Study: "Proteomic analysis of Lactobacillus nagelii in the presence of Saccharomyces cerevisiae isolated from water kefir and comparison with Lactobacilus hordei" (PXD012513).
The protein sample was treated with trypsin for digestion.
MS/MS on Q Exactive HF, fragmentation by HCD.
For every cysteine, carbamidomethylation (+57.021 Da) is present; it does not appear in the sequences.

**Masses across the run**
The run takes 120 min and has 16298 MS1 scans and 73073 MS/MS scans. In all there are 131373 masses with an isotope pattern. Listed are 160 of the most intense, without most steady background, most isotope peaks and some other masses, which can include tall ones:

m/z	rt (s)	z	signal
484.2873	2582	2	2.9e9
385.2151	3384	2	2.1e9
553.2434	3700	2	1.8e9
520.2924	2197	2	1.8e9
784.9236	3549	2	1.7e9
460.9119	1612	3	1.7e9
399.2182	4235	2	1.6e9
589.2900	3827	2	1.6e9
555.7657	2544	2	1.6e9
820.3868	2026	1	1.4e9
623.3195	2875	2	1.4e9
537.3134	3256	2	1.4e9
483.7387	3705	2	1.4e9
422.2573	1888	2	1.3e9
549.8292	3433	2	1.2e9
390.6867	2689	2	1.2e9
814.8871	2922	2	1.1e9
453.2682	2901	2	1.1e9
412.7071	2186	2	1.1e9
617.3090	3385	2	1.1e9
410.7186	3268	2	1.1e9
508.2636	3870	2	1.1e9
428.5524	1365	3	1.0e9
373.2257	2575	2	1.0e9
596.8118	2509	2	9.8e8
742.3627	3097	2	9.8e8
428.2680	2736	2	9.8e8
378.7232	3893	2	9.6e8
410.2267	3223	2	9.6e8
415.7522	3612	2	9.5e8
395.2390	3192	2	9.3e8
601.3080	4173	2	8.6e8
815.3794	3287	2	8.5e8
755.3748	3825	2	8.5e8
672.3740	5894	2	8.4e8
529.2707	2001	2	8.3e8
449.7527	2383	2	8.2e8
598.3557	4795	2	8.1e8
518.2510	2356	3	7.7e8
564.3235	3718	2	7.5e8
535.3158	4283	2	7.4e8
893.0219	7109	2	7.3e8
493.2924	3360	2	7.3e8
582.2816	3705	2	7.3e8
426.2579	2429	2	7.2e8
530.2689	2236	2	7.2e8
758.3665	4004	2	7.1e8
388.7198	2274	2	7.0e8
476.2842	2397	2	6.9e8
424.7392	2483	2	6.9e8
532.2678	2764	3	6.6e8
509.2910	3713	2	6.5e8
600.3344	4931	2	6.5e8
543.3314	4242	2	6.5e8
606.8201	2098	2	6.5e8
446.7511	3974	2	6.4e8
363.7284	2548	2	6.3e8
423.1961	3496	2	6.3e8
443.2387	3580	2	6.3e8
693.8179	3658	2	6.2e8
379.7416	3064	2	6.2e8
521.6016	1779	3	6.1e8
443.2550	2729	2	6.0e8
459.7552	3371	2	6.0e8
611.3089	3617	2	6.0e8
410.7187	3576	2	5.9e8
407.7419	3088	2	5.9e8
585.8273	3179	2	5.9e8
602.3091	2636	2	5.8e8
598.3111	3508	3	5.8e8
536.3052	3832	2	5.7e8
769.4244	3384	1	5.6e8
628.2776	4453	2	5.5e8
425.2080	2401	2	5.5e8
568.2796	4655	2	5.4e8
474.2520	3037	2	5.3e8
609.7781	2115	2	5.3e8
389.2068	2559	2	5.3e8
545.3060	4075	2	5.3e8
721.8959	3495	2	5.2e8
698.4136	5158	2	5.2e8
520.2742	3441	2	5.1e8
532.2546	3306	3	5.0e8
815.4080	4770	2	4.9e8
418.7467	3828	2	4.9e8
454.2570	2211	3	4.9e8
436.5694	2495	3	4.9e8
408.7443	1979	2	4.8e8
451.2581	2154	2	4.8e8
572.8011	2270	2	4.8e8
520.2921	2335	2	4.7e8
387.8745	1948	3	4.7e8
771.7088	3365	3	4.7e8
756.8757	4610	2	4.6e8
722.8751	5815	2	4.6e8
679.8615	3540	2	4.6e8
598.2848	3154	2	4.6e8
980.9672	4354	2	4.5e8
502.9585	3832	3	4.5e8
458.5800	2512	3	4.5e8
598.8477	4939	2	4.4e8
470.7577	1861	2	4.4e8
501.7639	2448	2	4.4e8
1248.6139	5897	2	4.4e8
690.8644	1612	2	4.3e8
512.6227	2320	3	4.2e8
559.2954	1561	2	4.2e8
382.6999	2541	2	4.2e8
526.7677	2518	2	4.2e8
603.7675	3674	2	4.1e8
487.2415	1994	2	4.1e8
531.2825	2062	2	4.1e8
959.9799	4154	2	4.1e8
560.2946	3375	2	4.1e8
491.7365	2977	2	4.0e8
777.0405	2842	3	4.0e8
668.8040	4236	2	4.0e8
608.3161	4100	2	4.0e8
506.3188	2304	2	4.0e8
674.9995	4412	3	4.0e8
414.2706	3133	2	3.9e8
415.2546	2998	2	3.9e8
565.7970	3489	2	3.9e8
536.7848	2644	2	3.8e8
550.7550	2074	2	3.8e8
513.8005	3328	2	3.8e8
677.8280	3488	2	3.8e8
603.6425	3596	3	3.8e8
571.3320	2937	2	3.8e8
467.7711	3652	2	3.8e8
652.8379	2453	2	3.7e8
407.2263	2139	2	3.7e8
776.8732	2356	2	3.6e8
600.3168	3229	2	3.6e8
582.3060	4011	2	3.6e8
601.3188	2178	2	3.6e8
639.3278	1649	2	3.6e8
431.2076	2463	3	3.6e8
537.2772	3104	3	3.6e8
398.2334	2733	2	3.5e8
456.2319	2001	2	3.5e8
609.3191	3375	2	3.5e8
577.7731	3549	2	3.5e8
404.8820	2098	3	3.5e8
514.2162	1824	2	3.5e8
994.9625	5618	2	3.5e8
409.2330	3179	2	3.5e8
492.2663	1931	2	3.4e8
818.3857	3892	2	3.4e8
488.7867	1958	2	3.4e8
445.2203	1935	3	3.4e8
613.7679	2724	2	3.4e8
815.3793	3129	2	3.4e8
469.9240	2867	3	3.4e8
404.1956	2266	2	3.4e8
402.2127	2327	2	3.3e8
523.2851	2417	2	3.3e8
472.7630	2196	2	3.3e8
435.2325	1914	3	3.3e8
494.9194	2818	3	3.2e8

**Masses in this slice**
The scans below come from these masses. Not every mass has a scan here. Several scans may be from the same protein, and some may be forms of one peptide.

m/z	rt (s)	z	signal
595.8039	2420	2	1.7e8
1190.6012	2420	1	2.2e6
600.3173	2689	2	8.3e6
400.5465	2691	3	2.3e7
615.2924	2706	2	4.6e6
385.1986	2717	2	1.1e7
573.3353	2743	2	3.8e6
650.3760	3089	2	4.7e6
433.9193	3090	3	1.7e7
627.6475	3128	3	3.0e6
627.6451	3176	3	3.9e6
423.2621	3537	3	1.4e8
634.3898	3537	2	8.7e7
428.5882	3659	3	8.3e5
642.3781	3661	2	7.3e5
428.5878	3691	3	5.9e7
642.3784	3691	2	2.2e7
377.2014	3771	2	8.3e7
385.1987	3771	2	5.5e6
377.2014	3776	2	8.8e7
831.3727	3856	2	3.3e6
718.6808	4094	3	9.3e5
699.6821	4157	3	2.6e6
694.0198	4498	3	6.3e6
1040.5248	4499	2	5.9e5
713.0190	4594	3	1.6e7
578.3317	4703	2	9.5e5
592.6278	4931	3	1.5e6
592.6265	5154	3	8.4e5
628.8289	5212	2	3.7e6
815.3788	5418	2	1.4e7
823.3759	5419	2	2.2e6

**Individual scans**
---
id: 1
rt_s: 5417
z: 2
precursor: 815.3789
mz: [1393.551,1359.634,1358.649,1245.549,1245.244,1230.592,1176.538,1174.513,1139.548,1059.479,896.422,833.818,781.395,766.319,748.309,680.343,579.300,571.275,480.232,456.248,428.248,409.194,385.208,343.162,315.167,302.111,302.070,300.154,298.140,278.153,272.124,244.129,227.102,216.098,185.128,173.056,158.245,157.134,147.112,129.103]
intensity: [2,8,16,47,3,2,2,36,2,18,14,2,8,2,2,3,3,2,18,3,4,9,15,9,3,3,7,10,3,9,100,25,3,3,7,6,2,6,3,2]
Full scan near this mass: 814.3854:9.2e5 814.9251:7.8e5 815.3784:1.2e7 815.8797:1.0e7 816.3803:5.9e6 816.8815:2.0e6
Labelled peaks:
* 147.11 = y1
* 278.15 = y2
* 409.19 = y3
* 480.23 = y4
* 579.30 = y5
* 680.34 = y6
* 781.40 = y7
* 896.42 = y8
* 1059.48 = y9
* 1174.51 = y10
* 1245.55 = y11
* 173.06 = b2
* 272.12 = b3
* 385.21 = b4
* 456.25 = b5
* 571.28 = b6
* 129.10 = y1-H2O
* 244.13 = a3
* 428.25 = a5
* 157.13 = int(IA-CO)
* 185.13 = int(IA)
* 300.15 = int(IAD)
Proposed peptides: {"DGVIADYDTTVAMMK": "99%"}
Protein: Cell shape-determining protein MreB (mreB, A0A3S6QNM2, Liquorilactobacillus hordei)

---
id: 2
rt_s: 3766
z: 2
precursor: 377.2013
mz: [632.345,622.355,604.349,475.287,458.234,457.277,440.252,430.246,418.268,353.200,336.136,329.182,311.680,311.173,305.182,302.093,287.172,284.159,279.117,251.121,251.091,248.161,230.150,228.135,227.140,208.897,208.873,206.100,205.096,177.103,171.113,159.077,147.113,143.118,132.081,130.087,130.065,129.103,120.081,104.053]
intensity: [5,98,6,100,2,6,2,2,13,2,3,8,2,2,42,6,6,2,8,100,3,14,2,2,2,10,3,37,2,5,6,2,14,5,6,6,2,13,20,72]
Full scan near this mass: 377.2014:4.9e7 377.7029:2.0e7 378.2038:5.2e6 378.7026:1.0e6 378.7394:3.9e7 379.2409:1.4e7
Labelled peaks:
* 147.11 = y1
* 248.16 = y2
* 305.18 = y3
* 418.27 = y4
* 475.29 = y5
* 622.36 = y6
* 311.68 = y6^2
* 279.12 = b2
* 336.14 = b3
* 129.10 = y1-H2O
* 130.09 = y1-NH3
* 230.15 = y2-H2O
* 287.17 = y3-H2O
* 457.28 = y5-H2O
* 604.35 = y6-H2O
* 251.12 = a2
* 143.12 = int(GI-CO)
* 159.08 = int(GT)
* 171.11 = int(GI)
* 177.10 = int(FG-CO)
* 205.10 = int(FG)
* 228.14 = int(GIG)
* 329.18 = int(GIGT)
* 104.05 = immonium M
* 120.08 = immonium F
Proposed peptides: {"MFGIGTK": "65%", "MFGLGTK": "35%"}
Protein: Cell shape-determining protein MreB (mreB, A0A3S6QNM2, Liquorilactobacillus hordei)

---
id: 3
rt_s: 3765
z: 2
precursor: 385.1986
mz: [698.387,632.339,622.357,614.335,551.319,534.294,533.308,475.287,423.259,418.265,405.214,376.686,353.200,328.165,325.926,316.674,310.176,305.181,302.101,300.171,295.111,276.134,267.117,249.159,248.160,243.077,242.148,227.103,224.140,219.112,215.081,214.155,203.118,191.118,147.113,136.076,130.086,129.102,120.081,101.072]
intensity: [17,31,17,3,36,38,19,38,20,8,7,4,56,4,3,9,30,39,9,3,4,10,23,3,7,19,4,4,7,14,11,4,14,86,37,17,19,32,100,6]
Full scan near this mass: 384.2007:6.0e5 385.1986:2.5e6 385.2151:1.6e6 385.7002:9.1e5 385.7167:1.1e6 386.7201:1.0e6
Labelled peaks:
* 147.11 = y1
* 248.16 = y2
* 305.18 = y3
* 418.27 = y4
* 475.29 = y5
* 622.36 = y6
* 295.11 = b2
* 129.10 = y1-H2O
* 130.09 = y1-NH3
* 267.12 = a2
* 353.20 = precursor-CH4SO^2
* 376.69 = precursor-NH3^2
* 120.08 = immonium F
Proposed peptides: {"M(ox)FGIGTK": "65%", "M(ox)FGLGTK": "35%"}
Protein: Cell shape-determining protein MreB (mreB, A0A3S6QNM2, Liquorilactobacillus hordei)

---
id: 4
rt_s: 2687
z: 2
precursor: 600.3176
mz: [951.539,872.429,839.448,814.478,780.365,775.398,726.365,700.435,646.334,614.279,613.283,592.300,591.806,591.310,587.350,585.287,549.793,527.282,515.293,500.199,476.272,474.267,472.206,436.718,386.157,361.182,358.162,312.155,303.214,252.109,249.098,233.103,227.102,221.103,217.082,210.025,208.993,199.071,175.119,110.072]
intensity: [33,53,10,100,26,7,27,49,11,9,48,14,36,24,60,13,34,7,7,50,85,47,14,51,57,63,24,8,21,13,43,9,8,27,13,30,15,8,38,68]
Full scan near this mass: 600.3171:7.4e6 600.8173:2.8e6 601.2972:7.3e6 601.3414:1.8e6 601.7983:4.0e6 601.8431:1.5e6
Labelled peaks:
* 175.12 = y1
* 361.18 = y3
* 474.27 = y4
* 587.35 = y5
* 700.44 = y6
* 814.48 = y7
* 951.54 = y8
* 476.27 = y8^2
* 249.10 = b2
* 386.16 = b3
* 500.20 = b4
* 613.28 = b5
* 726.37 = b6
* 839.45 = b7
* 221.10 = a2
* 358.16 = a3
* 472.21 = a4
* 585.29 = a5
* 591.31 = precursor-H2O^2
* 591.81 = precursor-NH3^2
* 252.11 = int(HN)
* 110.07 = immonium H
Proposed peptides: {"(pyro)-QHHNLLIGER": "99%"}
Protein: Cell shape-determining protein MreB (mreB, A0A3S6QNM2, Liquorilactobacillus hordei)

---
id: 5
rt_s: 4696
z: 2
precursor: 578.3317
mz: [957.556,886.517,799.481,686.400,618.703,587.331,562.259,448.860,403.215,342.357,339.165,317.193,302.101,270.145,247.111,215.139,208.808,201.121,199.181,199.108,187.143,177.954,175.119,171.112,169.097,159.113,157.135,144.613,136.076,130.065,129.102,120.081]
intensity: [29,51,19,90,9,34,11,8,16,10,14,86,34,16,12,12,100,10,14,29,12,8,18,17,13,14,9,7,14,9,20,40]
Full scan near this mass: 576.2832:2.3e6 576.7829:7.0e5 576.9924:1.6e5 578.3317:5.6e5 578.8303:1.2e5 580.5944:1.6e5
Labelled peaks:
* 247.11 = y2
* 403.22 = y3
* 587.33 = y5
* 686.40 = y6
* 799.48 = y7
* 886.52 = y8
* 957.56 = y9
* 199.11 = b2
* 270.15 = b3
* 339.17 = b4-H2O
* 171.11 = a2
* 169.10 = int(PA)
Proposed peptides: {"TPASIVAIRPM": "99%"}
Protein: Cell shape-determining protein MreB (mreB, A0A3S6QNM2, Liquorilactobacillus hordei)

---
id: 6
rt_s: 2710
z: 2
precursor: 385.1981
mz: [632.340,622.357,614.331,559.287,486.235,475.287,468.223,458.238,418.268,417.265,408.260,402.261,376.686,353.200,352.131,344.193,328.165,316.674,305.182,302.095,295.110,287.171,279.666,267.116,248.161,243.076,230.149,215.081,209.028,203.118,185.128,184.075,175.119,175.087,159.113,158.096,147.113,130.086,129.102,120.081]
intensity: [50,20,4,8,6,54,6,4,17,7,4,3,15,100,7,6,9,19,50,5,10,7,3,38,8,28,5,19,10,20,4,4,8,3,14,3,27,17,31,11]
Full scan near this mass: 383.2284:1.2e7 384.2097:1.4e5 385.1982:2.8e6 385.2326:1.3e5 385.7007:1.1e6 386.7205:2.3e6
Labelled peaks:
* 147.11 = y1
* 248.16 = y2
* 305.18 = y3
* 418.27 = y4
* 475.29 = y5
* 622.36 = y6
* 295.11 = b2
* 352.13 = b3
* 129.10 = y1-H2O
* 130.09 = y1-NH3
* 230.15 = y2-H2O
* 287.17 = y3-H2O
* 458.24 = b5-CH4SO
* 559.29 = b6-CH4SO
* 267.12 = a2
* 353.20 = precursor-CH4SO^2
* 376.69 = precursor-NH3^2
* 120.08 = immonium F
Proposed peptides: {"M(ox)FGIGTK": "65%", "M(ox)FGLGTK": "35%"}
Protein: Cell shape-determining protein MreB (mreB, A0A3S6QNM2, Liquorilactobacillus hordei)

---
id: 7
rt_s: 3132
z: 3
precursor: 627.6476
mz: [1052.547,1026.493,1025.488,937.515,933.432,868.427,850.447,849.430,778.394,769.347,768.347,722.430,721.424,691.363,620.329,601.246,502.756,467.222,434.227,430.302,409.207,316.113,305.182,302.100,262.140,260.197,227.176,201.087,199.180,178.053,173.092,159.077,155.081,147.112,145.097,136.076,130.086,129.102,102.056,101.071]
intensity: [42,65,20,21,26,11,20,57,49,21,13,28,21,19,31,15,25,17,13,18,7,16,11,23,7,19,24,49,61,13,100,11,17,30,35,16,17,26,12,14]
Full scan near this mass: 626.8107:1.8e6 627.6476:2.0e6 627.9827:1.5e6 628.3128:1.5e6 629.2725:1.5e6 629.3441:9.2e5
Labelled peaks:
* 147.11 = y1
* 305.18 = y3
* 434.23 = y4
* 620.33 = y6
* 691.36 = y7
* 778.39 = y8
* 849.43 = y9
* 173.09 = b2
* 933.43 = b8
* 467.22 = b8^2
* 129.10 = y1-H2O
* 130.09 = y1-NH3
* 155.08 = b2-H2O
* 145.10 = a2
* 159.08 = int(AS)
* 201.09 = int(AE)
* 101.07 = immonium Q
* 102.06 = immonium E
Proposed peptides: {"TAEQLKM(ox)DVASASVESAK": "99%"}
Protein: Cell shape-determining protein MreB (mreB, A0A3S6QNM2, Liquorilactobacillus hordei)

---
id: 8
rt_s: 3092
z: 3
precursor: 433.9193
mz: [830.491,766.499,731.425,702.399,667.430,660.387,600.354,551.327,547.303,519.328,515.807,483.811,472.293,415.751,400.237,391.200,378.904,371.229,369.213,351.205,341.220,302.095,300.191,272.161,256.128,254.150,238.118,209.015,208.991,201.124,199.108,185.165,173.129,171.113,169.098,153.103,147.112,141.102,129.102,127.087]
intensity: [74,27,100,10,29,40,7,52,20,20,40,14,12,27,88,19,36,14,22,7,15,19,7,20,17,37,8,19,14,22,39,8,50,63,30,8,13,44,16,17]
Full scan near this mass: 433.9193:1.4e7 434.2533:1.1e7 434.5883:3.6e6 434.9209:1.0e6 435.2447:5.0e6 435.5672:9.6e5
Against scan 5, the neutral mass is about 144.09 Da heavier. Shared peaks include scan 5's b2. Shifted by that mass: scan 5's y2 to 391.20 (y3 here), y3 to 547.30 (y4 here), y5 to 731.43 (y6 here), y6 to 830.49 (y7 here).
Labelled peaks:
* 147.11 = y1
* 391.20 = y3
* 547.30 = y4
* 660.39 = y5
* 731.43 = y6
* 830.49 = y7
* 415.75 = y7^2
* 472.29 = y8^2
* 515.81 = y9^2
* 551.33 = y10^2
* 400.24 = y11^3
* 199.11 = b2
* 129.10 = y1-H2O
* 667.43 = y6-CH4SO
* 766.50 = y7-CH4SO
* 483.81 = y9-CH4SO^2
* 519.33 = y10-CH4SO^2
* 171.11 = a2
* 141.10 = int(PA-CO)
* 169.10 = int(PA)
* 173.13 = int(SI-CO)
* 201.12 = int(SI)
* 238.12 = int(PAS-H2O)
* 254.15 = int(ASI-H2O)
* 256.13 = int(PAS)
* 272.16 = int(ASI)
* 300.19 = int(SIV)
* 369.21 = int(PASI)
* 371.23 = int(ASIV)
Proposed peptides: {"TPASIVAIRPM(ox)K": "99%"}
Protein: Cell shape-determining protein MreB (mreB, A0A3S6QNM2, Liquorilactobacillus hordei)

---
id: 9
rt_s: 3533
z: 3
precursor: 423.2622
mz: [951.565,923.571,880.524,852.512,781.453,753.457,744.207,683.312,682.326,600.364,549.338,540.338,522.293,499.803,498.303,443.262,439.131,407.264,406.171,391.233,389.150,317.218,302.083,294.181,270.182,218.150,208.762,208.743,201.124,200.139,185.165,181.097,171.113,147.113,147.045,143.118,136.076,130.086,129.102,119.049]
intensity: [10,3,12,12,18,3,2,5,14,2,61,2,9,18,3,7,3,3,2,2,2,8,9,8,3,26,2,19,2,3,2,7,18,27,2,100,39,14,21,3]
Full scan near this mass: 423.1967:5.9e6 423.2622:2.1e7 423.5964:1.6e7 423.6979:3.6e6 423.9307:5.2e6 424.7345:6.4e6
Labelled peaks:
* 147.11 = y1
* 218.15 = y2
* 317.22 = y3
* 443.26 = y8^2
* 499.80 = y9^2
* 549.34 = y10^2
* 171.11 = b2
* 270.18 = b3
* 951.57 = b9
* 129.10 = y1-H2O
* 130.09 = y1-NH3
* 200.14 = y2-H2O
* 201.12 = y2-NH3
* 540.34 = y10-H2O^2
* 143.12 = a2
* 923.57 = a9
* 498.30 = int(VLRE)
Proposed peptides: {"GIVLREPSVVAK": "99%"}
Protein: Cell shape-determining protein MreB (mreB, A0A3S6QNM2, Liquorilactobacillus hordei)

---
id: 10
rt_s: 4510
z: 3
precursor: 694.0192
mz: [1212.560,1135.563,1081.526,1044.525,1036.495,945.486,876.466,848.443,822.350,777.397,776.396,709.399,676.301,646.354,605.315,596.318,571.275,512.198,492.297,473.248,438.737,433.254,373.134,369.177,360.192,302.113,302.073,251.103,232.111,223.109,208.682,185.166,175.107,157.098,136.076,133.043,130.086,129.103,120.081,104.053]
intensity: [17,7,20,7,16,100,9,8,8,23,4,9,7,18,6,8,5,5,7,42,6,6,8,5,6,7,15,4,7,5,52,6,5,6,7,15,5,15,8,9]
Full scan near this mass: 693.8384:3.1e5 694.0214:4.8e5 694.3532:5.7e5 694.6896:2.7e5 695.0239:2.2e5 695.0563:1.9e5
Labelled peaks:
* 605.32 = y5
* 848.44 = y8
* 945.49 = y9
* 473.25 = y9^2
* 646.35 = b6
* 777.40 = b7
* 876.47 = b8
* 438.74 = b8^2
* 1036.50 = b9
* 1135.56 = b10
* 129.10 = y1-H2O
* 130.09 = y1-NH3
* 157.10 = int(GV)
* 360.19 = int(PYV)
* 571.28 = int(PSGVTE)
* 104.05 = immonium M
* 133.04 = immonium C(cam)
* 136.08 = immonium Y
Proposed peptides: {"TGKPYVMVCVPSGVTEVEK": "90%"}
Protein: Cell shape-determining protein MreB (mreB, A0A3S6QNM2, Liquorilactobacillus hordei)

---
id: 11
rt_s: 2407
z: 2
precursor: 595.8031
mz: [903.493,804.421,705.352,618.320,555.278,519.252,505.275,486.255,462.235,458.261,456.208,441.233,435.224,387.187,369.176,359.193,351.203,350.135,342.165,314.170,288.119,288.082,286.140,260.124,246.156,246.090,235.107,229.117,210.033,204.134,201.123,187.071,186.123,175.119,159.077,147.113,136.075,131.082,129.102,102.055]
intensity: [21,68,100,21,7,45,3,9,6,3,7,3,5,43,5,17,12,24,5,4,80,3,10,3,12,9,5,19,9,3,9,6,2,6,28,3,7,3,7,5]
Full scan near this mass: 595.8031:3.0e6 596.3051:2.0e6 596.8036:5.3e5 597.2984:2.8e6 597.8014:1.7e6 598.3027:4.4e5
Labelled peaks:
* 175.12 = y1
* 246.16 = y2
* 462.24 = y4
* 519.25 = y5
* 618.32 = y6
* 705.35 = y7
* 804.42 = y8
* 903.49 = y9
* 159.08 = b2
* 288.12 = b3
* 387.19 = b4
* 486.26 = b5
* 369.18 = b4-H2O
* 555.28 = b6-H2O
* 131.08 = a2
* 260.12 = a3
* 359.19 = a4
* 458.26 = a5
* 187.07 = int(GE)
* 201.12 = int(EV-CO)
* 229.12 = int(EV)
* 286.14 = int(GEV)
* 102.06 = immonium E
Proposed peptides: {"TGEVVSVGSEAR": "99%"}
Protein: Cell shape-determining protein MreB (mreB, A0A3S6QNM2, Liquorilactobacillus hordei)

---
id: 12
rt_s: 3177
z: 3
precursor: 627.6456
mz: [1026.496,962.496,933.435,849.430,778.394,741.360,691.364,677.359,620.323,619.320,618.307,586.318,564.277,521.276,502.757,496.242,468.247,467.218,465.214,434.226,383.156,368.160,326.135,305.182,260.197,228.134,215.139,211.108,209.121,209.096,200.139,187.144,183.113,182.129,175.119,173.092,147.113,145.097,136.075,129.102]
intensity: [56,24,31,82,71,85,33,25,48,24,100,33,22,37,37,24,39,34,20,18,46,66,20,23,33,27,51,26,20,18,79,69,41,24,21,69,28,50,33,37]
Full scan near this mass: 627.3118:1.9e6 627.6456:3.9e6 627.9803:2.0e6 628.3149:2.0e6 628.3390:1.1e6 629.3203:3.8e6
The same precursor as scan 7. Recurring here: that scan's b8^2, y1, y3, y4, y6, y7, y8 and y9.
Labelled peaks:
* 147.11 = y1
* 305.18 = y3
* 434.23 = y4
* 620.32 = y6
* 691.36 = y7
* 778.39 = y8
* 849.43 = y9
* 173.09 = b2
* 933.44 = b8
* 467.22 = b8^2
* 129.10 = y1-H2O
* 200.14 = y2-H2O
* 145.10 = a2
Proposed peptides: {"TAEQLKM(ox)DVASASVESAK": "99%"}
Protein: Cell shape-determining protein MreB (mreB, A0A3S6QNM2, Liquorilactobacillus hordei)

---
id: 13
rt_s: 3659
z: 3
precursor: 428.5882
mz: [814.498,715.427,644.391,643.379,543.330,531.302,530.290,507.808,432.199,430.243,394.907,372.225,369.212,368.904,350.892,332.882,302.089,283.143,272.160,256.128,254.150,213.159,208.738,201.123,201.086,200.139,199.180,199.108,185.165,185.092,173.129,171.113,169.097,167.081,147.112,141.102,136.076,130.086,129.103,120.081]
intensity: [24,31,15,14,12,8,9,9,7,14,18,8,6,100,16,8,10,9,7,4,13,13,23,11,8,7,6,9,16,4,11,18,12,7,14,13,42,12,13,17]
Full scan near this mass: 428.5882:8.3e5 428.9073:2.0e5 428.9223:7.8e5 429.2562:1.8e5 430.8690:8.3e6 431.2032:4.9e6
Relative to scan 8, the neutral mass is about 15.99 Da lighter. The peaks in common include that scan's b2 and y1. Shifted by that mass, divided by the ion's charge: scan 8's y4 to 531.30, y5 to 644.39, y6 to 715.43, y7 to 814.50, y9^2 to 507.81.
Labelled peaks:
* 147.11 = y1
* 531.30 = y4
* 644.39 = y5
* 715.43 = y6
* 814.50 = y7
* 507.81 = y9^2
* 543.33 = y10^2
* 394.91 = y11^3
* 199.11 = b2
* 129.10 = y1-H2O
* 130.09 = y1-NH3
* 171.11 = a2
* 254.15 = int(ASI-H2O)
* 256.13 = int(PAS)
* 272.16 = int(ASI)
* 369.21 = int(PASI)
Proposed peptides: {"TPASIVAIRPMK": "99%"}
Protein: Cell shape-determining protein MreB (mreB, A0A3S6QNM2, Liquorilactobacillus hordei)

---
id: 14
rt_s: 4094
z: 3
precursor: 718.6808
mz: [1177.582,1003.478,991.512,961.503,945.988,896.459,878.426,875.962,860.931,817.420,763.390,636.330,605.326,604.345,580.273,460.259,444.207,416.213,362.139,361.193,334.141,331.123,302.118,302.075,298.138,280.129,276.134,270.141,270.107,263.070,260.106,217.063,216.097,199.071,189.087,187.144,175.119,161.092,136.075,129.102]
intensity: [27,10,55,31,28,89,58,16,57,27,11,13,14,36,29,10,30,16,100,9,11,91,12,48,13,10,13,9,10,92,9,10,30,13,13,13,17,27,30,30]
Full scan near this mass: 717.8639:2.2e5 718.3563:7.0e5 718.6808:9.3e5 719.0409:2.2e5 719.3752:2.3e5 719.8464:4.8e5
Labelled peaks:
* 175.12 = y1
* 604.35 = y5
* 961.50 = y8
* 817.42 = y15^2
* 860.93 = y16^2
* 896.46 = y17^2
* 945.99 = y18^2
* 263.07 = b2
* 362.14 = b3
* 199.07 = b2-CH4SO
* 298.14 = b3-CH4SO
* 334.14 = a3
* 216.10 = int(SQ)
* 331.12 = int(DSQ)
* 416.21 = int(ESAK)
* 444.21 = int(LDSQ)
Proposed peptides: {"M(ox)DVASASVESAKELDSQTIR as its M+1 isotope": "90%"}
Protein: Cell shape-determining protein MreB (mreB, A0A3S6QNM2, Liquorilactobacillus hordei)

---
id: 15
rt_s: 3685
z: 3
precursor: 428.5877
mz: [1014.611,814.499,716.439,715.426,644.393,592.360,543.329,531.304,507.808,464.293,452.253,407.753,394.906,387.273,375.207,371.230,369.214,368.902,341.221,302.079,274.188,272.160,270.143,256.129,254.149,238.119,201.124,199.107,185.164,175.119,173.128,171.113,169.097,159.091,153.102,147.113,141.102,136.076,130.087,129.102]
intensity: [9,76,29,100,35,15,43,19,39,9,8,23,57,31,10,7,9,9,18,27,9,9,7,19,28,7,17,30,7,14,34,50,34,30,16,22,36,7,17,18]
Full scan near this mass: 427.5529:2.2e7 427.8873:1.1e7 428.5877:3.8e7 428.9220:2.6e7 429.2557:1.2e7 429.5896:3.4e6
Same precursor as scan 13 and at about the same time. The peaks in common include that scan's y1, y4, y5, y6, y7, y9^2, y10^2 and y11^3.
Labelled peaks:
* 147.11 = y1
* 375.21 = y3
* 531.30 = y4
* 644.39 = y5
* 715.43 = y6
* 814.50 = y7
* 407.75 = y7^2
* 464.29 = y8^2
* 1014.61 = y9
* 507.81 = y9^2
* 543.33 = y10^2
* 394.91 = y11^3
* 199.11 = b2
* 270.14 = b3
* 129.10 = y1-H2O
* 130.09 = y1-NH3
* 452.25 = b5-H2O
* 171.11 = a2
* 141.10 = int(PA-CO)
* 169.10 = int(PA)
* 173.13 = int(SI-CO)
* 201.12 = int(SI)
* 238.12 = int(PAS-H2O)
* 254.15 = int(ASI-H2O)
* 256.13 = int(PAS)
* 272.16 = int(ASI)
* 369.21 = int(PASI)
* 371.23 = int(ASIV)
Proposed peptides: {"TPASIVAIRPMK": "99%"}
Protein: Cell shape-determining protein MreB (mreB, A0A3S6QNM2, Liquorilactobacillus hordei)

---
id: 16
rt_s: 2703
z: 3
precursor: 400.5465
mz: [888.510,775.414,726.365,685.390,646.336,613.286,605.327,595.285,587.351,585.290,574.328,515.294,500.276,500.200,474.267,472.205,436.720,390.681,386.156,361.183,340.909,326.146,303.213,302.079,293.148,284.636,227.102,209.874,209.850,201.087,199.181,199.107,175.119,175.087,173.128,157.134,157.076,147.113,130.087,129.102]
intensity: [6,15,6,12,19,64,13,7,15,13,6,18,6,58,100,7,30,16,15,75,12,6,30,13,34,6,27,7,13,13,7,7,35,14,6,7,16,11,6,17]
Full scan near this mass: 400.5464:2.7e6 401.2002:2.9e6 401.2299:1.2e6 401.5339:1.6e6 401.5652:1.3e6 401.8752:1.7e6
The same neutral mass as scan 4, in a different charge state and at about the same time. The peaks in common include that scan's b3, b4, b5, b6, y1, y3, y4 and y5.
Labelled peaks:
* 175.12 = y1
* 361.18 = y3
* 474.27 = y4
* 587.35 = y5
* 386.16 = b3
* 500.20 = b4
* 613.29 = b5
* 726.37 = b6
* 472.21 = a4
* 585.29 = a5
Proposed peptides: {"(pyro)-QHHNLLIGER": "99%"}
Protein: Cell shape-determining protein MreB (mreB, A0A3S6QNM2, Liquorilactobacillus hordei)

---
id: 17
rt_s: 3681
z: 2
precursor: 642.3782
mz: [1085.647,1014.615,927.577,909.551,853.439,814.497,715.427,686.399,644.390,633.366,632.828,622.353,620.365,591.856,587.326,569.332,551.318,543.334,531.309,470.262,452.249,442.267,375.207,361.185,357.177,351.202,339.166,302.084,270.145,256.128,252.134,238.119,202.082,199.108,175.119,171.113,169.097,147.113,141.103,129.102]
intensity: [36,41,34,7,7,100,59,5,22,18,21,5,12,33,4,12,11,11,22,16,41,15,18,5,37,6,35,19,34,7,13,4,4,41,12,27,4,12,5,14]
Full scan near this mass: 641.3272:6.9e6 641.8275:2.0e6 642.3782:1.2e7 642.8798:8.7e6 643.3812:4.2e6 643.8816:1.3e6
The same neutral mass as scan 15, at another charge and at about the same time. The peaks in common include that scan's y1, y3, y4, y5, y6, y7, y9 and y10^2.
Labelled peaks:
* 147.11 = y1
* 375.21 = y3
* 531.31 = y4
* 644.39 = y5
* 715.43 = y6
* 814.50 = y7
* 927.58 = y8
* 1014.62 = y9
* 1085.65 = y10
* 543.33 = y10^2
* 591.86 = y11^2
* 199.11 = b2
* 270.15 = b3
* 357.18 = b4
* 470.26 = b5
* 569.33 = b6
* 909.55 = b9
* 129.10 = y1-H2O
* 252.13 = b3-H2O
* 339.17 = b4-H2O
* 452.25 = b5-H2O
* 551.32 = b6-H2O
* 622.35 = b7-H2O
* 171.11 = a2
* 442.27 = a5
* 141.10 = int(PA-CO)
* 169.10 = int(PA)
* 238.12 = int(PAS-H2O)
* 256.13 = int(PAS)
Proposed peptides: {"TPASIVAIRPMK": "99%"}
Protein: Cell shape-determining protein MreB (mreB, A0A3S6QNM2, Liquorilactobacillus hordei)

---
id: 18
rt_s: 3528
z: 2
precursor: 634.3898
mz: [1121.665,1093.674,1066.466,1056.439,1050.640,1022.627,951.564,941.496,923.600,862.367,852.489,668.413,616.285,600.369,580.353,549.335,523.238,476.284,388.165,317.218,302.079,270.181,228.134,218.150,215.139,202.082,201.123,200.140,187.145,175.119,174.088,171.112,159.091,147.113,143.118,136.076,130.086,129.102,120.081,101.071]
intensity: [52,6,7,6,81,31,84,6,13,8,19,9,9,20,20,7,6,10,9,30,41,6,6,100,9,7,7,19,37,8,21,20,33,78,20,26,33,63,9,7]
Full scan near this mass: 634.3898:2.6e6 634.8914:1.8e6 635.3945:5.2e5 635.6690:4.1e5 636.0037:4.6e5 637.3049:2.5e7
The same neutral mass as scan 9, in a different charge state and at about the same time. The peaks in common include that scan's b2, b3, b9, y1, y2, y3 and y10^2.
Labelled peaks:
* 147.11 = y1
* 218.15 = y2
* 317.22 = y3
* 600.37 = y6
* 549.34 = y10^2
* 171.11 = b2
* 270.18 = b3
* 668.41 = b6
* 852.49 = b8
* 951.56 = b9
* 476.28 = b9^2
* 1050.64 = b10
* 1121.67 = b11
* 129.10 = y1-H2O
* 130.09 = y1-NH3
* 200.14 = y2-H2O
* 201.12 = y2-NH3
* 143.12 = a2
* 1093.67 = a11
Proposed peptides: {"GIVLREPSVVAK": "99%"}
Protein: Cell shape-determining protein MreB (mreB, A0A3S6QNM2, Liquorilactobacillus hordei)

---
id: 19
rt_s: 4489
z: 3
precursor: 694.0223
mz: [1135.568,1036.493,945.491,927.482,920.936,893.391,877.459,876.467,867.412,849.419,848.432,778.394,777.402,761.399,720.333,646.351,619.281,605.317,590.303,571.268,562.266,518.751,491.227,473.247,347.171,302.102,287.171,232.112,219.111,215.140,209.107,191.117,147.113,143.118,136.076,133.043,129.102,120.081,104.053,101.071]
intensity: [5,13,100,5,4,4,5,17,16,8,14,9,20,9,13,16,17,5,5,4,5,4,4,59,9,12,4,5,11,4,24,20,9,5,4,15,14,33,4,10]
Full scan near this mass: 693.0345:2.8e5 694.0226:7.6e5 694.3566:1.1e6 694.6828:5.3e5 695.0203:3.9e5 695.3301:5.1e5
The same precursor as scan 10 and at about the same time. Recurring here: scan 10's b7, b8, b9, b10, y5, y8, y9 and y9^2.
Labelled peaks:
* 147.11 = y1
* 605.32 = y5
* 761.40 = y7
* 848.43 = y8
* 945.49 = y9
* 473.25 = y9^2
* 287.17 = b3
* 646.35 = b6
* 777.40 = b7
* 876.47 = b8
* 1036.49 = b9
* 518.75 = b9^2
* 1135.57 = b10
* 129.10 = y1-H2O
* 927.48 = y9-H2O
* 571.27 = int(PSGVTE)
* 590.30 = int(PYVMV)
* 104.05 = immonium M
* 133.04 = immonium C(cam)
* 136.08 = immonium Y
Proposed peptides: {"TGKPYVMVCVPSGVTEVEK": "99%"}
Protein: Cell shape-determining protein MreB (mreB, A0A3S6QNM2, Liquorilactobacillus hordei)

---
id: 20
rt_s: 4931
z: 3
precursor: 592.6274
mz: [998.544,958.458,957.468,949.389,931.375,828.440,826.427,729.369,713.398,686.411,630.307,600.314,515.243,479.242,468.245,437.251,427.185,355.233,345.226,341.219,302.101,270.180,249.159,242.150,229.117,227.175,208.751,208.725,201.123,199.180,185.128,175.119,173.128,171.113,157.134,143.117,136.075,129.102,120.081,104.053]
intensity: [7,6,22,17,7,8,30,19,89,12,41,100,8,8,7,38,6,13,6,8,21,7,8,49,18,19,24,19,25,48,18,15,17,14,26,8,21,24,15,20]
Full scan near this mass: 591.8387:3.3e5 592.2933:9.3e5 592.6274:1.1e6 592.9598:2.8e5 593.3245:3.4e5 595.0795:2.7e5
Labelled peaks:
* 175.12 = y1
* 437.25 = y3
* 600.31 = y4
* 713.40 = y5
* 949.39 = b9
* 931.38 = b9-H2O
* 104.05 = immonium M
* 136.08 = immonium Y
Proposed peptides: {"M(ox)AGDKIDDSIIYYVR as its M+1 isotope": "90%"}
Protein: Cell shape-determining protein MreB (mreB, A0A3S6QNM2, Liquorilactobacillus hordei)

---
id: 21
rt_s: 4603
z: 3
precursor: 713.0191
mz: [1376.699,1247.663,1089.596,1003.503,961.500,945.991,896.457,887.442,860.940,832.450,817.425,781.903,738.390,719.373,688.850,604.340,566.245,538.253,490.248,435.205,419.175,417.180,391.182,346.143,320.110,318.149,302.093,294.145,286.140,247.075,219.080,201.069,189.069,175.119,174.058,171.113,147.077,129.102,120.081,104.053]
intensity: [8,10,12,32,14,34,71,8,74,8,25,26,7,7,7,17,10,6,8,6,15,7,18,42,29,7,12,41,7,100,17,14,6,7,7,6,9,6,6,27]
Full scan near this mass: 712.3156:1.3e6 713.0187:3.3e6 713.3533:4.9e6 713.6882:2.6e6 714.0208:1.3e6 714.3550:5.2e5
Labelled peaks:
* 175.12 = y1
* 604.34 = y5
* 719.37 = y6
* 832.45 = y7
* 961.50 = y8
* 1089.60 = y9
* 1247.66 = y11
* 1376.70 = y12
* 688.85 = y12^2
* 738.39 = y13^2
* 781.90 = y14^2
* 817.43 = y15^2
* 860.94 = y16^2
* 896.46 = y17^2
* 945.99 = y18^2
* 1003.50 = y19^2
* 247.08 = b2
* 346.14 = b3
* 417.18 = b4
* 219.08 = a2
* 318.15 = a3
* 171.11 = int(VA)
* 286.14 = int(DVA)
* 104.05 = immonium M
Proposed peptides: {"MDVASASVESAKELDSQTIR": "99%"}
Protein: Cell shape-determining protein MreB (mreB, A0A3S6QNM2, Liquorilactobacillus hordei)

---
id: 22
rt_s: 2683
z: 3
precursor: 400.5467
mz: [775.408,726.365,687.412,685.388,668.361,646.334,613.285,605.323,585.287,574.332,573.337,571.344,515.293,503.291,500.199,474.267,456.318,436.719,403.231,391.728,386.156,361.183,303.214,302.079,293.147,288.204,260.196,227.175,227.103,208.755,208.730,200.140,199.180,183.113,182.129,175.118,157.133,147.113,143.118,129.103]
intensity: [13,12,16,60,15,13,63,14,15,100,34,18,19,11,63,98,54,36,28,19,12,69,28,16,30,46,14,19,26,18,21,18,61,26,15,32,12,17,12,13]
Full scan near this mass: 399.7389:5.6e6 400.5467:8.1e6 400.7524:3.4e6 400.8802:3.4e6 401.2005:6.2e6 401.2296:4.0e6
Same precursor as scan 16 and at about the same time. The peaks in common include that scan's b3, b4, b5, b6, y1, y3 and y4.
Labelled peaks:
* 175.12 = y1
* 361.18 = y3
* 474.27 = y4
* 386.16 = b3
* 500.20 = b4
* 613.29 = b5
* 726.37 = b6
* 585.29 = a5
Proposed peptides: {"(pyro)-QHHNLLIGER": "99%"}
Protein: Cell shape-determining protein MreB (mreB, A0A3S6QNM2, Liquorilactobacillus hordei)

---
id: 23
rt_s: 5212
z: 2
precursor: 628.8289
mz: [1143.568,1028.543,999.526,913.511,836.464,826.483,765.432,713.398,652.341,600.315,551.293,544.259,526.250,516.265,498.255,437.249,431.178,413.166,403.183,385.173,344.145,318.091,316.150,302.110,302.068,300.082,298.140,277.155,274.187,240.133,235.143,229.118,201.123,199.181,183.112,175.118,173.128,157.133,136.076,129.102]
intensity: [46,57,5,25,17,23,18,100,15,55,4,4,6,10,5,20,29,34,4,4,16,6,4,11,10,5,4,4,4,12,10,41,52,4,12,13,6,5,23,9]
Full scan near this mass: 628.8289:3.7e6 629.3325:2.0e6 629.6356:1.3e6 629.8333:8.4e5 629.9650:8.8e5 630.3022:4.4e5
Labelled peaks:
* 175.12 = y1
* 274.19 = y2
* 437.25 = y3
* 600.32 = y4
* 713.40 = y5
* 826.48 = y6
* 913.51 = y7
* 1028.54 = y8
* 1143.57 = y9
* 229.12 = b2
* 344.15 = b3
* 431.18 = b4
* 544.26 = b5
* 413.17 = b4-H2O
* 526.25 = b5-H2O
* 201.12 = a2
* 316.15 = a3
* 403.18 = a4
* 516.27 = a5
* 277.16 = int(IY)
* 300.08 = int(DDS-H2O)
* 318.09 = int(DDS)
* 136.08 = immonium Y
Proposed peptides: {"IDDSIIYYVR": "99%"}
Protein: Cell shape-determining protein MreB (mreB, A0A3S6QNM2, Liquorilactobacillus hordei)

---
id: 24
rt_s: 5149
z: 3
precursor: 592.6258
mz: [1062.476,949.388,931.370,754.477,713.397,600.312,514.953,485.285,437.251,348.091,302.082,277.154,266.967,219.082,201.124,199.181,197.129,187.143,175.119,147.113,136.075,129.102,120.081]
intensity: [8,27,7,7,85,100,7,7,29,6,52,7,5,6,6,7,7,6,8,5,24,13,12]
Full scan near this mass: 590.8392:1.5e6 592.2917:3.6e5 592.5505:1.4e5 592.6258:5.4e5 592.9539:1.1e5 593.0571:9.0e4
Labelled peaks:
* 175.12 = y1
* 437.25 = y3
* 600.31 = y4
* 713.40 = y5
* 219.08 = b2
* 949.39 = b9
* 1062.48 = b10
* 931.37 = b9-H2O
* 201.12 = int(SI)
* 277.15 = int(IY)
* 136.08 = immonium Y
Proposed peptides: {"M(ox)AGDKIDDSIIYYVR as its M+1 isotope": "90%"}
Protein: Cell shape-determining protein MreB (mreB, A0A3S6QNM2, Liquorilactobacillus hordei)

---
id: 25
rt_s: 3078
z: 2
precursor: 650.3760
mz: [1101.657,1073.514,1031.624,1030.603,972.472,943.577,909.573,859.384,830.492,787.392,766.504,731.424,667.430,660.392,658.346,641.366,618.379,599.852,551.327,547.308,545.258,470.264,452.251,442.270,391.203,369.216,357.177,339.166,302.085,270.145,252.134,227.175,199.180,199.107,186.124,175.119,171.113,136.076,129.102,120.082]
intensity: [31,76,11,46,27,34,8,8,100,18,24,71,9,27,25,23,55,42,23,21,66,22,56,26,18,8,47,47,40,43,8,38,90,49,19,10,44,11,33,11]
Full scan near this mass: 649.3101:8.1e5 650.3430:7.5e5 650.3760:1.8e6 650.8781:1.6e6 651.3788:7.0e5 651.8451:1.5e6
The same neutral mass as scan 8, in a different charge state and at about the same time. The peaks in common include scan 8's b2, y3, y4, y5, y6, y7 and y10^2.
Labelled peaks:
* 391.20 = y3
* 547.31 = y4
* 660.39 = y5
* 731.42 = y6
* 830.49 = y7
* 943.58 = y8
* 1030.60 = y9
* 1101.66 = y10
* 551.33 = y10^2
* 599.85 = y11^2
* 199.11 = b2
* 270.15 = b3
* 357.18 = b4
* 470.26 = b5
* 129.10 = y1-H2O
* 667.43 = y6-CH4SO
* 252.13 = b3-H2O
* 339.17 = b4-H2O
* 452.25 = b5-H2O
* 171.11 = a2
* 442.27 = a5
* 618.38 = precursor-CH4SO^2
* 641.37 = precursor-H2O^2
* 369.22 = int(PASI)
Proposed peptides: {"TPASIVAIRPM(ox)K": "99%"}
Protein: Cell shape-determining protein MreB (mreB, A0A3S6QNM2, Liquorilactobacillus hordei)

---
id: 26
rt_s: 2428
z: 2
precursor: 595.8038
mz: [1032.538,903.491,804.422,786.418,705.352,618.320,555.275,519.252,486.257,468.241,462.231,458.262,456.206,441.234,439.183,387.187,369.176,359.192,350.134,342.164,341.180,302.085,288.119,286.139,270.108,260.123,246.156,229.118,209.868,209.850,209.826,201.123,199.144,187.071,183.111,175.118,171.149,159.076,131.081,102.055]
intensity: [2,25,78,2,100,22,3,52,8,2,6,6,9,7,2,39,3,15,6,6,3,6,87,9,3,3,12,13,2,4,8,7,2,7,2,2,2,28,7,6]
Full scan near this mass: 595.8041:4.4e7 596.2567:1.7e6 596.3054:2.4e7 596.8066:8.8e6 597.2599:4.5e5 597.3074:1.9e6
Same precursor as scan 11 and at about the same time. Recurring here: that scan's y1, y2, y4, y5, y6, y7, y8 and y9.
Labelled peaks:
* 175.12 = y1
* 246.16 = y2
* 462.23 = y4
* 519.25 = y5
* 618.32 = y6
* 705.35 = y7
* 804.42 = y8
* 903.49 = y9
* 1032.54 = y10
* 159.08 = b2
* 288.12 = b3
* 387.19 = b4
* 486.26 = b5
* 786.42 = y8-H2O
* 270.11 = b3-H2O
* 369.18 = b4-H2O
* 468.24 = b5-H2O
* 555.28 = b6-H2O
* 131.08 = a2
* 260.12 = a3
* 359.19 = a4
* 458.26 = a5
* 171.15 = int(VV-CO)
* 187.07 = int(GE)
* 199.14 = int(VV)
* 201.12 = int(EV-CO)
* 229.12 = int(EV)
* 286.14 = int(GEV)
* 102.06 = immonium E
Proposed peptides: {"TGEVVSVGSEAR": "99%"}
Protein: Cell shape-determining protein MreB (mreB, A0A3S6QNM2, Liquorilactobacillus hordei)

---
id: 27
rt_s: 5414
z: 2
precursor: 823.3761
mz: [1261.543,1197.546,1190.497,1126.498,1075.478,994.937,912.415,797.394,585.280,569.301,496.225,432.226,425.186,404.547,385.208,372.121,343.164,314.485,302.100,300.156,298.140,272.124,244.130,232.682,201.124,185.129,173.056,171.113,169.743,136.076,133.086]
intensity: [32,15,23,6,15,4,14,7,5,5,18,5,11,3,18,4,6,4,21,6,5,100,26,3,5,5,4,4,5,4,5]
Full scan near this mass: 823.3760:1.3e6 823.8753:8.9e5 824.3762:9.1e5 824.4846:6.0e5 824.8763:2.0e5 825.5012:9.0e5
Relative to scan 1, this peptide measures about 15.99 Da heavier. The peaks in common include scan 1's b2, b3 and b4. Moved by the same mass: scan 1's y3 to 425.19, y4 to 496.23, y7 to 797.39, y8 to 912.42, y9 to 1075.48.
Labelled peaks:
* 425.19 = y3
* 496.23 = y4
* 797.39 = y7
* 912.42 = y8
* 1075.48 = y9
* 1190.50 = y10
* 1261.54 = y11
* 173.06 = b2
* 272.12 = b3
* 385.21 = b4
* 432.23 = y4-CH4SO
* 1197.55 = y11-CH4SO
* 244.13 = a3
* 171.11 = int(VA)
* 185.13 = int(IA)
* 201.12 = int(TV)
* 300.16 = int(IAD)
* 136.08 = immonium Y
Proposed peptides: {"DGVIADYDTTVAMM(ox)K": "55%", "DGVIADYDTTVAM(ox)MK": "40%"}
Protein: Cell shape-determining protein MreB (mreB, A0A3S6QNM2, Liquorilactobacillus hordei)

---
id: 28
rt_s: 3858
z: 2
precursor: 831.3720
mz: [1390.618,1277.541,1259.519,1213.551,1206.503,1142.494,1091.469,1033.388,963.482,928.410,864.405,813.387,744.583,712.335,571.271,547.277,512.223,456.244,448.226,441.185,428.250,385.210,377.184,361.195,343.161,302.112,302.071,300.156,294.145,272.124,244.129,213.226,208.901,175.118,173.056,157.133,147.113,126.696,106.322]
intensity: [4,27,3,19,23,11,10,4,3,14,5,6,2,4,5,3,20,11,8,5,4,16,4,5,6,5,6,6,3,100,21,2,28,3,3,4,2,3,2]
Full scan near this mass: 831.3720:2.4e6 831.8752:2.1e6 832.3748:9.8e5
Against scan 1, the neutral mass is about 31.99 Da heavier. Shared peaks include that scan's b2, b3, b4, b5, b6 and y1. Shifted by that mass: scan 1's y3 to 441.19, y4 to 512.22, y6 to 712.34, y7 to 813.39, y8 to 928.41.
Labelled peaks:
* 147.11 = y1
* 294.15 = y2
* 441.19 = y3
* 512.22 = y4
* 712.34 = y6
* 813.39 = y7
* 928.41 = y8
* 1091.47 = y9
* 1206.50 = y10
* 1277.54 = y11
* 1390.62 = y12
* 173.06 = b2
* 272.12 = b3
* 385.21 = b4
* 456.24 = b5
* 571.27 = b6
* 377.18 = y3-CH4SO
* 1259.52 = y11-H2O
* 244.13 = a3
* 428.25 = a5
* 300.16 = int(IAD)
Proposed peptides: {"DGVIADYDTTVAM(ox)M(ox)K": "99%"}
Protein: Cell shape-determining protein MreB (mreB, A0A3S6QNM2, Liquorilactobacillus hordei)

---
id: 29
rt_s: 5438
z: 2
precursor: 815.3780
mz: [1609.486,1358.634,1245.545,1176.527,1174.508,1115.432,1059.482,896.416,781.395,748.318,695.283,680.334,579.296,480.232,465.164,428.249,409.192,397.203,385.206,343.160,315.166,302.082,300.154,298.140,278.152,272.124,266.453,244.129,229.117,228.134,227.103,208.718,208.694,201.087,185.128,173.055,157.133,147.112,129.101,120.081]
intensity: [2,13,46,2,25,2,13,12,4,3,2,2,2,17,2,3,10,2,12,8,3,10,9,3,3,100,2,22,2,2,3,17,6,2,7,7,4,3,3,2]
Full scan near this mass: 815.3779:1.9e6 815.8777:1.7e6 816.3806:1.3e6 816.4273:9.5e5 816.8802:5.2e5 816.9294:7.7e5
The same precursor as scan 1 and at about the same time. Recurring here: that scan's y3, y4, y5, y7, y8, y9, y10 and y11.
Labelled peaks:
* 147.11 = y1
* 278.15 = y2
* 409.19 = y3
* 480.23 = y4
* 579.30 = y5
* 781.40 = y7
* 896.42 = y8
* 1059.48 = y9
* 1174.51 = y10
* 1245.55 = y11
* 1358.63 = y12
* 173.06 = b2
* 272.12 = b3
* 385.21 = b4
* 129.10 = y1-H2O
* 244.13 = a3
* 157.13 = int(IA-CO)
* 185.13 = int(IA)
* 300.15 = int(IAD)
Proposed peptides: {"DGVIADYDTTVAMMK": "99%"}
Protein: Cell shape-determining protein MreB (mreB, A0A3S6QNM2, Liquorilactobacillus hordei)

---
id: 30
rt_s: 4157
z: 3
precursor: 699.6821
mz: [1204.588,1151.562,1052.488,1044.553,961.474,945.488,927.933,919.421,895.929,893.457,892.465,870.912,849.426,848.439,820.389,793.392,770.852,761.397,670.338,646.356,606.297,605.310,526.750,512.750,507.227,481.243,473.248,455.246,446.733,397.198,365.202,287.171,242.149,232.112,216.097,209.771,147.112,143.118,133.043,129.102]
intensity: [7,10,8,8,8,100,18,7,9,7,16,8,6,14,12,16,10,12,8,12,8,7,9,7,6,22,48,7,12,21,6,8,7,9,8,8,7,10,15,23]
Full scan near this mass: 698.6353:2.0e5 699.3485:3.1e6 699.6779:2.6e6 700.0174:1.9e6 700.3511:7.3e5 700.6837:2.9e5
Labelled peaks:
* 147.11 = y1
* 605.31 = y5
* 761.40 = y7
* 848.44 = y8
* 945.49 = y9
* 473.25 = y9^2
* 1044.55 = y10
* 1204.59 = y11
* 287.17 = b3
* 646.36 = b6
* 793.39 = b7
* 397.20 = b7^2
* 892.47 = b8
* 446.73 = b8^2
* 1052.49 = b9
* 526.75 = b9^2
* 1151.56 = b10
* 129.10 = y1-H2O
* 507.23 = int(PYVM(ox))
* 606.30 = int(PYVM(ox)V)
* 133.04 = immonium C(cam)
Proposed peptides: {"TGKPYVM(ox)VCVPSGVTEVEK as its M+1 isotope": "99%"}
Protein: Cell shape-determining protein MreB (mreB, A0A3S6QNM2, Liquorilactobacillus hordei)

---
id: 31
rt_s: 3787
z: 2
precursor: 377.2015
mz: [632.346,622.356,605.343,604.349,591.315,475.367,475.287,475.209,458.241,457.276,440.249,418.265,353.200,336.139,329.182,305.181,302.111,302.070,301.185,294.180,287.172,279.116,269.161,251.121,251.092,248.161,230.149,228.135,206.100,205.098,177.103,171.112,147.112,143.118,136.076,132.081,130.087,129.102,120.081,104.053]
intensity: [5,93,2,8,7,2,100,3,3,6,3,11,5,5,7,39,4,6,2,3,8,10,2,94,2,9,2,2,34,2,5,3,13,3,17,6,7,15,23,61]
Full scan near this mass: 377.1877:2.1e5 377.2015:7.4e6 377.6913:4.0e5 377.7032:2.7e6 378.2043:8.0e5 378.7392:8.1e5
Labelled peaks:
* 147.11 = y1
* 248.16 = y2
* 305.18 = y3
* 418.27 = y4
* 475.29 = y5
* 622.36 = y6
* 279.12 = b2
* 336.14 = b3
* 129.10 = y1-H2O
* 130.09 = y1-NH3
* 230.15 = y2-H2O
* 287.17 = y3-H2O
* 457.28 = y5-H2O
* 604.35 = y6-H2O
* 251.12 = a2
* 143.12 = int(GI-CO)
* 171.11 = int(GI)
* 177.10 = int(FG-CO)
* 205.10 = int(FG)
* 228.14 = int(GIG)
* 329.18 = int(GIGT)
* 104.05 = immonium M
* 120.08 = immonium F
Proposed peptides: {"MFGIGTK": "65%", "MFGLGTK": "35%"}
Protein: Cell shape-determining protein MreB (mreB, A0A3S6QNM2, Liquorilactobacillus hordei)

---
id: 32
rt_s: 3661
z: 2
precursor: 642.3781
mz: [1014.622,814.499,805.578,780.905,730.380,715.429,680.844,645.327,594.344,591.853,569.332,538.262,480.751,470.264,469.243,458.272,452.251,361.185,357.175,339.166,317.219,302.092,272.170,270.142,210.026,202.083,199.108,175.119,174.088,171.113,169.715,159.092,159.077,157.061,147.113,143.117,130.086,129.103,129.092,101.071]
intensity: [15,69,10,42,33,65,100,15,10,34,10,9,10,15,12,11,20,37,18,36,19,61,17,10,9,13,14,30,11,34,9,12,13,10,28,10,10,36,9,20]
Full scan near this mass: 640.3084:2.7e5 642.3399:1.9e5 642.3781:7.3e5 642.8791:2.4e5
Same precursor as scan 17 and at about the same time. The peaks in common include scan 17's b4, b5, b6, y1, y6, y7, y9 and y11^2.
Labelled peaks:
* 147.11 = y1
* 715.43 = y6
* 814.50 = y7
* 1014.62 = y9
* 591.85 = y11^2
* 199.11 = b2
* 270.14 = b3
* 357.18 = b4
* 470.26 = b5
* 569.33 = b6
* 129.10 = y1-H2O
* 130.09 = y1-NH3
* 339.17 = b4-H2O
* 452.25 = b5-H2O
* 171.11 = a2
* 159.08 = int(AS)
Proposed peptides: {"TPASIVAIRPMK": "99%"}
Protein: Cell shape-determining protein MreB (mreB, A0A3S6QNM2, Liquorilactobacillus hordei)

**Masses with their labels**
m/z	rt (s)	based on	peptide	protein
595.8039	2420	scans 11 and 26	TGEVVSVGSEAR	mreB
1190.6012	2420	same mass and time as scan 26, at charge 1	TGEVVSVGSEAR	mreB
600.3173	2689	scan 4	(pyro)-QHHNLLIGER	mreB
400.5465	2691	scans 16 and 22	(pyro)-QHHNLLIGER	mreB
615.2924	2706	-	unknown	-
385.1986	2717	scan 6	M(ox)FGIGTK (I or L uncertain)	mreB
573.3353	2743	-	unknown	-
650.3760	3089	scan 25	TPASIVAIRPM(ox)K	mreB
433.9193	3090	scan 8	TPASIVAIRPM(ox)K	mreB
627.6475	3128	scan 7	TAEQLKM(ox)DVASASVESAK	mreB
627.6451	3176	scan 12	TAEQLKM(ox)DVASASVESAK	mreB
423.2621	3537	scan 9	GIVLREPSVVAK	mreB
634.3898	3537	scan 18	GIVLREPSVVAK	mreB
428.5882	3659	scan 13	TPASIVAIRPMK	mreB
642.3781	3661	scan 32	TPASIVAIRPMK	mreB
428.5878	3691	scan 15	TPASIVAIRPMK	mreB
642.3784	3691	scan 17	TPASIVAIRPMK	mreB
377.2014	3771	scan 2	MFGIGTK (I or L uncertain)	mreB
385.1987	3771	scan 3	M(ox)FGIGTK (I or L uncertain)	mreB
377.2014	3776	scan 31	MFGIGTK (I or L uncertain)	mreB
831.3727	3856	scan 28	DGVIADYDTTVAM(ox)M(ox)K	mreB
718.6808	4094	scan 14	M(ox)DVASASVESAKELDSQTIR as its M+1 isotope	mreB
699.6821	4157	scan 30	TGKPYVM(ox)VCVPSGVTEVEK as its M+1 isotope	mreB
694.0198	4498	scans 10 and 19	TGKPYVMVCVPSGVTEVEK	mreB
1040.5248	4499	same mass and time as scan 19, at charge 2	TGKPYVMVCVPSGVTEVEK	mreB
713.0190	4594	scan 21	MDVASASVESAKELDSQTIR	mreB
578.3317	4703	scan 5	TPASIVAIRPM	mreB
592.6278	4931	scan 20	M(ox)AGDKIDDSIIYYVR as its M+1 isotope	mreB
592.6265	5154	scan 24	M(ox)AGDKIDDSIIYYVR as its M+1 isotope	mreB
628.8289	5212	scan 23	IDDSIIYYVR	mreB
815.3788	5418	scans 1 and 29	DGVIADYDTTVAMMK	mreB
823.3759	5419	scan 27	DGVIADYDTTVAMM(ox)K (site uncertain)	mreB

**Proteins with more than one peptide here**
- Scans 1, 2, 3, 4, 5, 6, 7, 8, 9, 10, 11, 12, 13, 14, 15, 16, 17, 18, 19, 20, 21, 22, 23, 24, 25, 26, 27, 28, 29, 30, 31 and 32: 12 peptides of Cell shape-determining protein MreB (mreB, A0A3S6QNM2, Liquorilactobacillus hordei). These scans cover residues 1-7, 26-37, 41-52, 58-84, 95-113 and 179-229 of its 334 residues.